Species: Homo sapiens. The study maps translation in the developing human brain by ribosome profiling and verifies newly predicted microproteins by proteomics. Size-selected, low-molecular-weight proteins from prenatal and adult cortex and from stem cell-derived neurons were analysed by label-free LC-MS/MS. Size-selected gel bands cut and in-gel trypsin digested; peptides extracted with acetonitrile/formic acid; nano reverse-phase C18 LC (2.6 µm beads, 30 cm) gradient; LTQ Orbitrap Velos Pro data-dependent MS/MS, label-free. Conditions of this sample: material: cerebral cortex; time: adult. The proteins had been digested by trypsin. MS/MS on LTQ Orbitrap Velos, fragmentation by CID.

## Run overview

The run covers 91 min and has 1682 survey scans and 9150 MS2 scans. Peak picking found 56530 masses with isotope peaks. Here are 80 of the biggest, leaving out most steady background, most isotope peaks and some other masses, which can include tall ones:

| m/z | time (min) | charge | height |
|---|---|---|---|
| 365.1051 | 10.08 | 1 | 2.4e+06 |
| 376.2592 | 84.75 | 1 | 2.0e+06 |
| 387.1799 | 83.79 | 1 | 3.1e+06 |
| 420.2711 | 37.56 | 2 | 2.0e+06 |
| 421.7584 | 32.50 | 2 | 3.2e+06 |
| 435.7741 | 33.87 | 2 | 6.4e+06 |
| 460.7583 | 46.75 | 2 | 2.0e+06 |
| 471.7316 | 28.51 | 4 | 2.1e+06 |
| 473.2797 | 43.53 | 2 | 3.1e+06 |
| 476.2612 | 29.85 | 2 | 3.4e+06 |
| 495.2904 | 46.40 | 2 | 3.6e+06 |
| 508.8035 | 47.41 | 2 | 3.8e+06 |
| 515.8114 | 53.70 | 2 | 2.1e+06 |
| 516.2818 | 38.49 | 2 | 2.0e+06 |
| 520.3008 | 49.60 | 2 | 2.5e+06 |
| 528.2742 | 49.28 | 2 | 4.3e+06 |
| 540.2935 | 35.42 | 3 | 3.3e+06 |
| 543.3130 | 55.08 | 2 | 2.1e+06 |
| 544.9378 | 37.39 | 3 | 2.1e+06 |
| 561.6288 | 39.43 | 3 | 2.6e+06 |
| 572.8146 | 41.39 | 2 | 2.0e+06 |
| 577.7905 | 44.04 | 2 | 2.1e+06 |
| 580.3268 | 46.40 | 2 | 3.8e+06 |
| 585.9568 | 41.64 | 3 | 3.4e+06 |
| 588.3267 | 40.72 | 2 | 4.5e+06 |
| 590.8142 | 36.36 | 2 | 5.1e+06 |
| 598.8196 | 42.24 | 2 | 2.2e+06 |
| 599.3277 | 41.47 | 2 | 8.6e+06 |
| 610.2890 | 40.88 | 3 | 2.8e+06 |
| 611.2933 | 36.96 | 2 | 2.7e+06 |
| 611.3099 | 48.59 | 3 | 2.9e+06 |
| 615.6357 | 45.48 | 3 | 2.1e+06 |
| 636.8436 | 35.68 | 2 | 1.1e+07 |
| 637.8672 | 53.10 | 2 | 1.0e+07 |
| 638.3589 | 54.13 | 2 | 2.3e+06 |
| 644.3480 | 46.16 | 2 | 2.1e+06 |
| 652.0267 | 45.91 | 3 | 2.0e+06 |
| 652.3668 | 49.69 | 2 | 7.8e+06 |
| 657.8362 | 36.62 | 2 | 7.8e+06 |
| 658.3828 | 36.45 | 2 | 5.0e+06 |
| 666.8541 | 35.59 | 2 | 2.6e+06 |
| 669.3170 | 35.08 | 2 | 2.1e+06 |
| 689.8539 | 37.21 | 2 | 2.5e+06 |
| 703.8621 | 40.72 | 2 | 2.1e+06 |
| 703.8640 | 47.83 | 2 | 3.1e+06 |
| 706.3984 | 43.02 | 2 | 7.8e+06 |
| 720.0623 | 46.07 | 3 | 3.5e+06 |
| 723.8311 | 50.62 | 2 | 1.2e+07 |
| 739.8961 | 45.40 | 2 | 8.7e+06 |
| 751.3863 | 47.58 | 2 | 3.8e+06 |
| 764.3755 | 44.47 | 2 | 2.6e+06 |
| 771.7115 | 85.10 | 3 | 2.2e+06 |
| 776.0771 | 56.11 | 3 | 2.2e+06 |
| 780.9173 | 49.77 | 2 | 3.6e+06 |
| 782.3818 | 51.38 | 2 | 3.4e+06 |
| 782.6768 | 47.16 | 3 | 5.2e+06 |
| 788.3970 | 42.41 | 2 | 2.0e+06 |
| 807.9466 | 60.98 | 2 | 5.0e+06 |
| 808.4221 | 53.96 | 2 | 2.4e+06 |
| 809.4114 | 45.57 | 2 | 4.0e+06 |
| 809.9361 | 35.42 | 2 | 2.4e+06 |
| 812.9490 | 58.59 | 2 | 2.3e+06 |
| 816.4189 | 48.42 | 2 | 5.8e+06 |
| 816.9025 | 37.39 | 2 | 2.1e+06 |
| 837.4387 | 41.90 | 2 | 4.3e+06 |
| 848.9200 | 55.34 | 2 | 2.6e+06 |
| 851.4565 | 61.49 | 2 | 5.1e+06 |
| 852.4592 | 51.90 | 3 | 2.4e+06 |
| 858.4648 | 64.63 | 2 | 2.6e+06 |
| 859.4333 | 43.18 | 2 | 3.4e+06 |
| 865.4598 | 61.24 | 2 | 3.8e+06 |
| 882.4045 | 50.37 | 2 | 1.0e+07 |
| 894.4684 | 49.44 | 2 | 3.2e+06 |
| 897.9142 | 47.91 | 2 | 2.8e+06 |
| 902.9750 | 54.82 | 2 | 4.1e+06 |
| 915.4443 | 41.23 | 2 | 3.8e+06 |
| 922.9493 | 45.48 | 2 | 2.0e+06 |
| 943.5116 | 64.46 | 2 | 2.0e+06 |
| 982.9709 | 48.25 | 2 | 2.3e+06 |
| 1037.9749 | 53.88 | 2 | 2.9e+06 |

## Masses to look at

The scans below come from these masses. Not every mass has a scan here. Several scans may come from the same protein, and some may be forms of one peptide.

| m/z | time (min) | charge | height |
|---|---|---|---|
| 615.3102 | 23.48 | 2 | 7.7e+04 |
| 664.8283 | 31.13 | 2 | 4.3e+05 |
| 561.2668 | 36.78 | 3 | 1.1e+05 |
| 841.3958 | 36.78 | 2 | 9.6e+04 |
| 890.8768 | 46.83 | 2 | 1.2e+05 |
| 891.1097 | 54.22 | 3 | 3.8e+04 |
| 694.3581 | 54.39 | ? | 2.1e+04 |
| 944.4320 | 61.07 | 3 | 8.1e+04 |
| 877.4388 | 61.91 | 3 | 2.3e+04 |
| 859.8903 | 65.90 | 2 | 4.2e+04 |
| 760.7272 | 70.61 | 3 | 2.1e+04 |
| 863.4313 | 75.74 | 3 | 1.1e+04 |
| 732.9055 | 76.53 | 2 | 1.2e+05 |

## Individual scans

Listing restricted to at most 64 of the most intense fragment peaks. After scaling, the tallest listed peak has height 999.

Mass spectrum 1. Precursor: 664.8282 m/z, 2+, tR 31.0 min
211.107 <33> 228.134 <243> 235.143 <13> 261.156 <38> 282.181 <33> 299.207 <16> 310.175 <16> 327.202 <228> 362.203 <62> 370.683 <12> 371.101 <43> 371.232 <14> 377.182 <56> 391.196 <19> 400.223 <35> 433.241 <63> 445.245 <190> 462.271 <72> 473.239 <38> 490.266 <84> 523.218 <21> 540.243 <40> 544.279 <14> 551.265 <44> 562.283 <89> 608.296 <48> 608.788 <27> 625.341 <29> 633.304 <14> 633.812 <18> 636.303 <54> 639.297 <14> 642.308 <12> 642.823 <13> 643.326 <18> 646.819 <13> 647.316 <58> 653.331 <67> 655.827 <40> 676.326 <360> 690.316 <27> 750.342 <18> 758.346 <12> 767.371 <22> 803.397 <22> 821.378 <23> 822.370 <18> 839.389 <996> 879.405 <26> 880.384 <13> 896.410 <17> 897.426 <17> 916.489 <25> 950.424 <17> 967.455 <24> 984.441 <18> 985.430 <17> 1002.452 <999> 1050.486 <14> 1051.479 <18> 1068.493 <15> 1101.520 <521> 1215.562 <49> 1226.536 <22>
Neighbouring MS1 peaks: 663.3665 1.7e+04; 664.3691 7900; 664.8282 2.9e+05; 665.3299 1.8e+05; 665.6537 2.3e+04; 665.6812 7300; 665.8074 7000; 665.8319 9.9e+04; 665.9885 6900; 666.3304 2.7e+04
Assigned peaks: [(261.16, "y3 +GGK"), (362.20, "y4 +T"), (433.24, "y5 +A"), (562.28, "y6 +E"), (676.33, "y7 +N"), (839.39, "y8 +Y"), (1002.45, "y9 +Y"), (1101.52, "y10 +V"), (551.27, "y10++"), (1215.56, "y11 +N"), (228.13, "b2 +IN"), (327.20, "b3 +V"), (490.27, "b4 +Y"), (653.33, "b5 +Y"), (767.37, "b6 +N"), (896.41, "b7 +E"), (967.46, "b8 +A"), (1068.49, "b9 +T"), (821.38, "y8-H2O"), (822.37, "y8-NH3"), (984.44, "y9-H2O"), (985.43, "y9-NH3"), (211.11, "b2-NH3"), (310.18, "b3-NH3"), (473.24, "b4-NH3"), (636.30, "b5-NH3"), (750.34, "b6-NH3"), (950.42, "b8-NH3"), (1050.49, "b9-H2O"), (1051.48, "b9-NH3"), (299.21, "a3"), (462.27, "a4"), (655.83, "precursor-H2O++"), (377.18, "internal-NVY"), (540.24, "internal-NVYY")]
Peptide: INVYYNEATGGK
Probability: 0.99
Source protein: Tubulin beta-4B chain (TUBB4B, P68371)

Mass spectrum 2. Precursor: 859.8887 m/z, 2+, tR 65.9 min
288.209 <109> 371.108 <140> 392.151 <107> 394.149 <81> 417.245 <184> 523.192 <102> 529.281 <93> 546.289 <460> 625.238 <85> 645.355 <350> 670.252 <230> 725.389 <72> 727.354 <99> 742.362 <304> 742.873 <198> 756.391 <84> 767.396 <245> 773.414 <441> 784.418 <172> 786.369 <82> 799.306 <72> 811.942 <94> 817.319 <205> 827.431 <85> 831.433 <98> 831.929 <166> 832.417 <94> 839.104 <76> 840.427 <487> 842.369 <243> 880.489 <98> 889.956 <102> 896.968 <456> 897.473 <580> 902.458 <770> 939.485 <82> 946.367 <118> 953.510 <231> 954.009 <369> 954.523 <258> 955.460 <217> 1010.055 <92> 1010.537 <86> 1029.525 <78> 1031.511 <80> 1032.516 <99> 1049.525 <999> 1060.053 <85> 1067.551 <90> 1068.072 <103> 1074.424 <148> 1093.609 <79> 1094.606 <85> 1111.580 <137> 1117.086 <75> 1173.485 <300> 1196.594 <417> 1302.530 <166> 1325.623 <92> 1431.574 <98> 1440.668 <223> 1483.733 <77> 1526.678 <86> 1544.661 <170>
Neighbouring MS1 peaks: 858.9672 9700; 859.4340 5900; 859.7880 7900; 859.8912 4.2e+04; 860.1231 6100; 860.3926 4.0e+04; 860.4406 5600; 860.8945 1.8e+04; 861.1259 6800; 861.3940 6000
Assigned peaks: [(417.25, "y3 +EIR"), (546.29, "y4 +E"), (645.36, "y5 +V"), (773.41, "y6 +Q"), (902.46, "y7 +E"), (1049.53, "y8 +F"), (1196.59, "y9 +F"), (1325.62, "y10 +E"), (1440.67, "y11 +D"), (394.15, "b3 +FMD"), (523.19, "b4 +E"), (670.25, "b5 +F"), (817.32, "b6 +F"), (946.37, "b7 +E"), (1074.42, "b8 +Q"), (1173.49, "b9 +V"), (1302.53, "b10 +E"), (1431.57, "b11 +E"), (1544.66, "b12 +I"), (756.39, "y6-NH3"), (1031.51, "y8-H2O"), (799.31, "b6-H2O"), (1032.52, "y8-H2O 13C")]
Peptide: FMDEFFEQVEEIR
Probability: 0.99
Source protein: Syntaxin-1B (STX1B, P61266) (or a close relative)

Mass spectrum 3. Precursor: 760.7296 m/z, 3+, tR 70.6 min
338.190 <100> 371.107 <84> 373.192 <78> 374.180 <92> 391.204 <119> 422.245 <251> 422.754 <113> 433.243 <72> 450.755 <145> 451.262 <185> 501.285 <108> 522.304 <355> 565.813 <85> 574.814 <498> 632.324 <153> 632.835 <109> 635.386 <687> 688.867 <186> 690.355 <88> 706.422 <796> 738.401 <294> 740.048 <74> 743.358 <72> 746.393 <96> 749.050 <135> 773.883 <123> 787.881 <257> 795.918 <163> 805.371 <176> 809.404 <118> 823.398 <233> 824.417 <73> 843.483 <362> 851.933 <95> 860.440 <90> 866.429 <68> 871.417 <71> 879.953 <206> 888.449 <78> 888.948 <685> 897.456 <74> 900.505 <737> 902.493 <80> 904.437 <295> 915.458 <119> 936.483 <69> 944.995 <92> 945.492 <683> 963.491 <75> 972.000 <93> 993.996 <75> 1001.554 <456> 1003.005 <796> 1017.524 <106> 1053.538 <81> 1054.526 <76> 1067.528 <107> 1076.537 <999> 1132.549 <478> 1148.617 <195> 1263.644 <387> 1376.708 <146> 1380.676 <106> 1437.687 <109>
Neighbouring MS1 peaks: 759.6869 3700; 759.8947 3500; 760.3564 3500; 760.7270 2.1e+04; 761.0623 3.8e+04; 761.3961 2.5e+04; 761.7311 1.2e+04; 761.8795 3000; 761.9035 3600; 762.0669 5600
Assigned peaks: [(451.26, "y3 +LYR"), (522.30, "y4 +A"), (635.39, "y5 +L"), (706.42, "y6 +A"), (843.48, "y7 +H"), (422.25, "y7++"), (900.51, "y8 +G"), (450.76, "y8++"), (1001.55, "y9 +T"), (501.29, "y9++"), (1148.62, "y10 +F"), (574.81, "y10++"), (1263.64, "y11 +D"), (632.32, "y11++"), (688.87, "y12++ +I"), (738.40, "y13++ +V"), (795.92, "y14++ +D"), (860.44, "y15++ +Q(deam)"), (888.95, "y16++ +G"), (945.49, "y17++ +L"), (1003.01, "y18++ +D"), (1076.54, "y19++ +F"), (690.36, "b6"), (805.37, "b7 +D"), (904.44, "b8 +V"), (1017.52, "b9 +I"), (1132.55, "b10 +D"), (1380.68, "b12 +FT"), (1437.69, "b13 +G"), (787.88, "b14++ +H"), (823.40, "b15++ +A"), (915.46, "b17++ +LA"), (972.00, "b18++ +L"), (1053.54, "b19++ +Y"), (565.81, "y10-H2O++"), (851.93, "y15-NH3++"), (936.48, "y17-H2O++"), (994.00, "y18-H2O++"), (1067.53, "y19-H2O++"), (373.19, "b3-H2O"), (871.42, "b16-NH3++"), (963.49, "b18-NH3++")]
Peptide: KFDLGQ(deam)DVIDFTGHALALYR
Probability: 0.99
Source protein: Rab GDP dissociation inhibitor alpha (GDI1, P31150) (or a close relative)

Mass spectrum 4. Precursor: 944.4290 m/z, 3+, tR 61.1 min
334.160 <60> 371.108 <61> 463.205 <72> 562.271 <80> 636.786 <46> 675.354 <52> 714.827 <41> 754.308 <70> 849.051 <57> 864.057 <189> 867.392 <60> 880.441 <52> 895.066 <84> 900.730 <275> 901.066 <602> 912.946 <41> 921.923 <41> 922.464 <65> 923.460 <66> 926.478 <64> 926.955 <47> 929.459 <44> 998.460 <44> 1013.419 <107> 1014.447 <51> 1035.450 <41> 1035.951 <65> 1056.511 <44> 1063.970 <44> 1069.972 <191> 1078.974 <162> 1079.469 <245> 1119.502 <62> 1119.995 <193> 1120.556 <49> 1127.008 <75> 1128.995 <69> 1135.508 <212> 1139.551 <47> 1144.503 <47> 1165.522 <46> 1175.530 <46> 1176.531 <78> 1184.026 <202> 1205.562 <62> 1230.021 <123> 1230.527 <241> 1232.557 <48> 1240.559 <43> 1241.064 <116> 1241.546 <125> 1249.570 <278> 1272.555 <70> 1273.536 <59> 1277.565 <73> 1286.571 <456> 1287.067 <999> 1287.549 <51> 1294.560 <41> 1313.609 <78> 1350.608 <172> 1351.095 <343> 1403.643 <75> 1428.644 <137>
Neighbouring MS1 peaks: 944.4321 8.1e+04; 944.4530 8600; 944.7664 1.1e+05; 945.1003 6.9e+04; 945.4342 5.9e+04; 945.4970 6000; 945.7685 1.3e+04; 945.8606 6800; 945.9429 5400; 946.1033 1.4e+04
Assigned peaks: [(1205.56, "y11"), (1403.64, "y13 +PT"), (1035.45, "y19++"), (1078.97, "y20++ +S"), (1135.51, "y21++ +I"), (1249.57, "y23++ +EV"), (334.16, "b2 +FW"), (463.21, "b3 +E"), (562.27, "b4 +V"), (675.35, "b5 +I"), (1313.61, "b11"), (1428.64, "b12 +D"), (714.83, "b12++"), (1129.00, "b20++"), (1230.02, "b22++ +SD"), (1286.57, "b23++ +L"), (1350.61, "b24++ +Q"), (867.39, "y8-NH3"), (1069.97, "y20-H2O++"), (1127.01, "y21-NH3++"), (1176.53, "y22-NH3++"), (1240.56, "y23-H2O++"), (1241.06, "y23-NH3++"), (1120.00, "b20-H2O++"), (1277.57, "b23-H2O++"), (1035.95, "y19++ 13C"), (1079.47, "y20++ 13C"), (1230.53, "b22++ 13C"), (1287.07, "b23++ 13C")]
Peptide: FWEVISDEHGIDPTGTYHGDSDLQL
Probability: 0.99
Source protein: Tubulin beta-4B chain (TUBB4B, P68371) (or a close relative)

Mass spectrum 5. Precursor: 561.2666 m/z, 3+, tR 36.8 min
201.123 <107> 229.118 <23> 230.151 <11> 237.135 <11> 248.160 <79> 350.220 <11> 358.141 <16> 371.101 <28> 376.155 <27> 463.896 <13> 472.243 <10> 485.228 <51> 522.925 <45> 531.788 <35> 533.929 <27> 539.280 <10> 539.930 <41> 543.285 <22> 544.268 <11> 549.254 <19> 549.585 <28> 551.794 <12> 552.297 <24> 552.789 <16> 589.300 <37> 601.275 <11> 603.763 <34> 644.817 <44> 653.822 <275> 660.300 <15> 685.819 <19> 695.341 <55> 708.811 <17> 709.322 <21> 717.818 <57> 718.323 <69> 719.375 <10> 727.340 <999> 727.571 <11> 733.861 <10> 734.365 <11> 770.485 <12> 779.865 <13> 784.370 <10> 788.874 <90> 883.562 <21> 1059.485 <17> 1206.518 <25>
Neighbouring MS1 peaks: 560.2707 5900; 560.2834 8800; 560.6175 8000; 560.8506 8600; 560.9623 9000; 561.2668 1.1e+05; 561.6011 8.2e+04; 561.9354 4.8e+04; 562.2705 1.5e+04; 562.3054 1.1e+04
Assigned peaks: [(248.16, "y2 +TK"), (531.79, "y9++"), (589.30, "y10++ +D"), (653.82, "y11++ +E"), (727.34, "y12++ +M(ox)"), (485.23, "y12+++"), (522.93, "y13+++ +I"), (229.12, "b2 +DI"), (376.16, "b3 +M(ox)"), (1206.52, "b10"), (603.76, "b10++"), (660.30, "b11++ +L"), (717.82, "b12++ +D"), (230.15, "y2-H2O"), (644.82, "y11-H2O++"), (695.34, "y12-CH4SO++"), (358.14, "b3-H2O"), (708.81, "b12-H2O++"), (201.12, "a2"), (539.93, "precursor-CH4SO+++"), (472.24, "internal-DKLD"), (718.32, "b12++ 13C")]
Peptide: DIM(ox)EDTIEDKLDTK
Probability: 0.99
Source protein: Syntaxin-binding protein 1 (STXBP1, P61764)

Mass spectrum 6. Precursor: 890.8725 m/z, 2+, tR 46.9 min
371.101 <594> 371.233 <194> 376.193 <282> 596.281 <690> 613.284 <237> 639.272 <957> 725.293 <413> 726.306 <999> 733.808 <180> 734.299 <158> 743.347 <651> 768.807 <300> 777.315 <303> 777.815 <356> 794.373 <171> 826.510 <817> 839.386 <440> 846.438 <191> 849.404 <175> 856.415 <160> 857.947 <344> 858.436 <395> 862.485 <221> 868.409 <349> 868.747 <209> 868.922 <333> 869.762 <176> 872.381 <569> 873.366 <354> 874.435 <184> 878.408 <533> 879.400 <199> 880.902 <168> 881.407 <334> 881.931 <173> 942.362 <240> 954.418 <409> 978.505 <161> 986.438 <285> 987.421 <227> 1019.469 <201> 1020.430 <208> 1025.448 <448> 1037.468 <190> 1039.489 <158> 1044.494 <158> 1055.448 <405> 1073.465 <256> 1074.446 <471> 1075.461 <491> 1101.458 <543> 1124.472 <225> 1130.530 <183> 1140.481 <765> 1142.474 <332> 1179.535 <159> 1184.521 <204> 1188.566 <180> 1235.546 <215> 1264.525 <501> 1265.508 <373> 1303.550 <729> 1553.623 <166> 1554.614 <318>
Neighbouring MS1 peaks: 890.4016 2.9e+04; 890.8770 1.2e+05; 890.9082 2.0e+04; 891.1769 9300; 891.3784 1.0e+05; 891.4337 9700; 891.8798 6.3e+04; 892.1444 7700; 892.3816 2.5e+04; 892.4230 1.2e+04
Assigned peaks: [(639.27, "y6"), (726.31, "y7 +S"), (839.39, "y8 +L"), (954.42, "y9 +D"), (1025.45, "y10 +A"), (1140.48, "y11 +D"), (1303.55, "y12 +Y"), (942.36, "b8"), (1055.45, "b9 +L"), (1142.47, "b10 +S"), (1124.47, "b10-H2O")]
Peptide: FSGWYDADLSPAGHEE
Probability: 0.90
Source protein: Phosphoglycerate mutase 1 (PGAM1, P18669)

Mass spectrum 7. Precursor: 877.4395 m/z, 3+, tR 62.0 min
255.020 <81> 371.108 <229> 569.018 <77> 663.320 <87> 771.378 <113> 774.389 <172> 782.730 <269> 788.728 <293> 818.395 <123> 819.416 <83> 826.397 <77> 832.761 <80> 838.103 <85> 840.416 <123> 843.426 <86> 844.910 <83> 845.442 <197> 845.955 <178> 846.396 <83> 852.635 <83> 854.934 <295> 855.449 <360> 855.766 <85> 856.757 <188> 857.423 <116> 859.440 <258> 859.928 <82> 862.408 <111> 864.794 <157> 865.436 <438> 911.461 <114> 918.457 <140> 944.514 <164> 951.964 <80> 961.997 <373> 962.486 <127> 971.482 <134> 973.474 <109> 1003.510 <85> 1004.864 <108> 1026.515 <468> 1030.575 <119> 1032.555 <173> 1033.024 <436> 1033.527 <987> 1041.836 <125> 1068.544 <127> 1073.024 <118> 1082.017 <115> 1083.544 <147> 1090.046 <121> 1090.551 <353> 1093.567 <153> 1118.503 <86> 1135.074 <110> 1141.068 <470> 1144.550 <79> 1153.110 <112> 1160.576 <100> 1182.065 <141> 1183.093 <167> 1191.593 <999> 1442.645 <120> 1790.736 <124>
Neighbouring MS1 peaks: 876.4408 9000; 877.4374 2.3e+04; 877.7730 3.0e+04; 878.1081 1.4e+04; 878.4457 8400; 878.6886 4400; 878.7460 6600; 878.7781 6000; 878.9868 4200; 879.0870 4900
Assigned peaks: [(854.93, "y15++"), (911.46, "y16++ +I"), (962.00, "y17++ +T"), (1026.52, "y18++ +E"), (1090.55, "y19++ +Q"), (1141.07, "y20++ +T"), (1191.59, "y21++ +T"), (819.42, "b15++"), (1082.02, "y19-NH3++"), (1183.09, "y21-NH3++")]
Peptide: TFTTQETITNAETAKEWFLQ(deam)AAK
Probability: 0.45
Runners-up: TFTTQETITN(deam)AETAKEWFLQAAK (prob. 0.35)
Source protein: Glucose-6-phosphate isomerase (GPI, P06744), if the peptide is right

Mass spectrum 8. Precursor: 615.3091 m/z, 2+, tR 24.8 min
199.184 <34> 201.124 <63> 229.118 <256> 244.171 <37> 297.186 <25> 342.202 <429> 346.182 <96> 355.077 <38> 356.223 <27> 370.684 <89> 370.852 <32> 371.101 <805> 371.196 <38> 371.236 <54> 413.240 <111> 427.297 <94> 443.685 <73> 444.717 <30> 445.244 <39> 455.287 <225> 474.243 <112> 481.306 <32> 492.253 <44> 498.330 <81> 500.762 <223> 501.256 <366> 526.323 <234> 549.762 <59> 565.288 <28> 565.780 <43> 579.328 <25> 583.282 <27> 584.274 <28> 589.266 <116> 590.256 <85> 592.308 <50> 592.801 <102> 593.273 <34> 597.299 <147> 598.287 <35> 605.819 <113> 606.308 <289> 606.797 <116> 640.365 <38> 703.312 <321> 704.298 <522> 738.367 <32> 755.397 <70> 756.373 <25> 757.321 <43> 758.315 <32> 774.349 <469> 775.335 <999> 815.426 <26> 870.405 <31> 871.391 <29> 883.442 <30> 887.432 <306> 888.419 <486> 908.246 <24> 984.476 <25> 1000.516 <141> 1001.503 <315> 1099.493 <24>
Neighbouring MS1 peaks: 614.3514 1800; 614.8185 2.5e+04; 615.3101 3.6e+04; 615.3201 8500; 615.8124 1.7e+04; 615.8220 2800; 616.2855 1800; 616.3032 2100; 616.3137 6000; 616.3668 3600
Assigned peaks: [(346.18, "y3 +GNR"), (590.26, "y5 +DQ(deam)"), (704.30, "y6 +N"), (775.34, "y7 +A"), (888.42, "y8 +I"), (444.72, "y8++"), (1001.50, "y9 +I"), (501.26, "y9++"), (565.78, "y10++ +E"), (229.12, "b2 +VE"), (342.20, "b3 +I"), (455.29, "b4 +I"), (526.32, "b5 +A"), (640.37, "b6 +N"), (755.40, "b7 +D"), (757.32, "y7-H2O"), (758.32, "y7-NH3"), (870.41, "y8-H2O"), (871.39, "y8-NH3"), (984.48, "y9-NH3"), (492.25, "y9-H2O++"), (738.37, "b7-NH3"), (201.12, "a2"), (498.33, "a5"), (606.31, "precursor-H2O++"), (606.80, "precursor-NH3++")]
Peptide: VEIIANDQ(deam)GNR
Probability: 0.45
Runners-up: VEIIAN(deam)DQGNR (prob. 0.40)
Source protein: Heat shock cognate 71 kDa protein (HSPA8, P11142) (or a close relative)

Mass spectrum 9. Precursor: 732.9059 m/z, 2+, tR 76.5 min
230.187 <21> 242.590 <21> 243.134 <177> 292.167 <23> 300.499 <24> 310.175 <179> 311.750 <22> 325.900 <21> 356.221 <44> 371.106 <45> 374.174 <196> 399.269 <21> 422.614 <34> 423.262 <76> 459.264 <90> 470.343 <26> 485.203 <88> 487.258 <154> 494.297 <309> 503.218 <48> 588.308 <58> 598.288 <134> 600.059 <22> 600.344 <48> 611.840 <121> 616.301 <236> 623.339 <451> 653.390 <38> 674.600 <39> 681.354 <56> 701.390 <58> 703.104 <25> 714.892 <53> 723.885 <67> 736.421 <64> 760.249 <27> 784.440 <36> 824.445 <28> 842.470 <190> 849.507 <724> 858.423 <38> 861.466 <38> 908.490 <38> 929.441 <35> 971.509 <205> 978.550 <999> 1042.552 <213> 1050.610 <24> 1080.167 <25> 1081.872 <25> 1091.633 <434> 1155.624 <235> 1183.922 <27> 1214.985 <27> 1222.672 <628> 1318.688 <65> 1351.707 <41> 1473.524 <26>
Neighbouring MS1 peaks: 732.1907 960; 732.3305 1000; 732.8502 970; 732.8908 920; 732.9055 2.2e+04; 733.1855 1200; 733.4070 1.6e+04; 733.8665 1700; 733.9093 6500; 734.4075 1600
Assigned peaks: [(310.18, "y2 +YK"), (423.26, "y3 +I"), (494.30, "y4 +A"), (623.34, "y5 +E"), (736.42, "y6 +I"), (849.51, "y7 +I"), (978.55, "y8 +E"), (1091.63, "y9 +L"), (1222.67, "y10 +M"), (611.84, "y10++"), (1351.71, "y11 +E"), (243.13, "b2 +LE"), (374.17, "b3 +M"), (487.26, "b4 +L"), (616.30, "b5 +E"), (842.47, "b7 +II"), (971.51, "b8 +E"), (1042.55, "b9 +A"), (1155.62, "b10 +I"), (1318.69, "b11 +Y"), (292.17, "y2-H2O"), (598.29, "b5-H2O"), (459.26, "a4"), (588.31, "a5"), (503.22, "internal-EMLE")]
Peptide: LEMLEIIEAIYK
Probability: 0.99
Source protein: Hippocalcin-like protein 4 (HPCAL4, Q9UM19)

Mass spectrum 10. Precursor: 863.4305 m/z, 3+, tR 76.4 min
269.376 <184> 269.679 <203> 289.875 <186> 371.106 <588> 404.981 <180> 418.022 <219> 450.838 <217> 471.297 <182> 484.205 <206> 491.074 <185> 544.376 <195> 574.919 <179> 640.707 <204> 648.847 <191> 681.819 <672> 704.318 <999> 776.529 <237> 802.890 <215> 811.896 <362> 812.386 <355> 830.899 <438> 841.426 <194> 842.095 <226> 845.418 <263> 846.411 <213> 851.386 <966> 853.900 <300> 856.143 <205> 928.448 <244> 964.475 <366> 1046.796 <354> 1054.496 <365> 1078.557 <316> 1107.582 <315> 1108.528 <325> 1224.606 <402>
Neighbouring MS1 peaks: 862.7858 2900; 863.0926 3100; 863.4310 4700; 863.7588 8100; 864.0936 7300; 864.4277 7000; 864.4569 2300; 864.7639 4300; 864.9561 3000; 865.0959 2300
Assigned peaks: [(704.32, "y6"), (851.39, "y7 +F"), (681.82, "y11++"), (964.48, "b8"), (811.90, "b13++"), (802.89, "b13-H2O++")]
Peptide: YPGIKFEELFPDWIFPSESER isolated at M+2
Probability: 0.90
Source protein: Mitogen-activated protein kinase 9 (MAPK9, P45984)

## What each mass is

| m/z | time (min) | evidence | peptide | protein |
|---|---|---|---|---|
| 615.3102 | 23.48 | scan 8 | VEIIANDQ(deam)GNR (site uncertain) | HSPA8 (or a close relative) |
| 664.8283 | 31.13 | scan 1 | INVYYNEATGGK | TUBB4B |
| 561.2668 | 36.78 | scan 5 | DIM(ox)EDTIEDKLDTK | STXBP1 |
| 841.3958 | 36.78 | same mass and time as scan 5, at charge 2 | DIM(ox)EDTIEDKLDTK | STXBP1 |
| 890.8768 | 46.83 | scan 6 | FSGWYDADLSPAGHEE | PGAM1 |
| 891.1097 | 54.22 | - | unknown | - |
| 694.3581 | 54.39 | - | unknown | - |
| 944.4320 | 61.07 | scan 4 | FWEVISDEHGIDPTGTYHGDSDLQL | TUBB4B (or a close relative) |
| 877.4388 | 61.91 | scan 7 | TFTTQETITNAETAKEWFLQ(deam)AAK (only a guess) | GPI, if the peptide is right |
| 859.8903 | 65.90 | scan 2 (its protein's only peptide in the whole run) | FMDEFFEQVEEIR | STX1B (or a close relative) (rests on one peptide) |
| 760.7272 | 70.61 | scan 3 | KFDLGQ(deam)DVIDFTGHALALYR | GDI1 (or a close relative) |
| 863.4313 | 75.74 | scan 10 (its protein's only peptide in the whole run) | YPGIKFEELFPDWIFPSESER isolated at M+2 | MAPK9 (rests on one peptide) |
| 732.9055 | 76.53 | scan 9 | LEMLEIIEAIYK | HPCAL4 |

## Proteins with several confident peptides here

- Scans 1 and 4: 2 peptides of Tubulin beta-4B chain (TUBB4B, P68371). These scans cover residues 20-44 and 47-58 of its 445 residues. 1 of the peptides could also come from a close relative.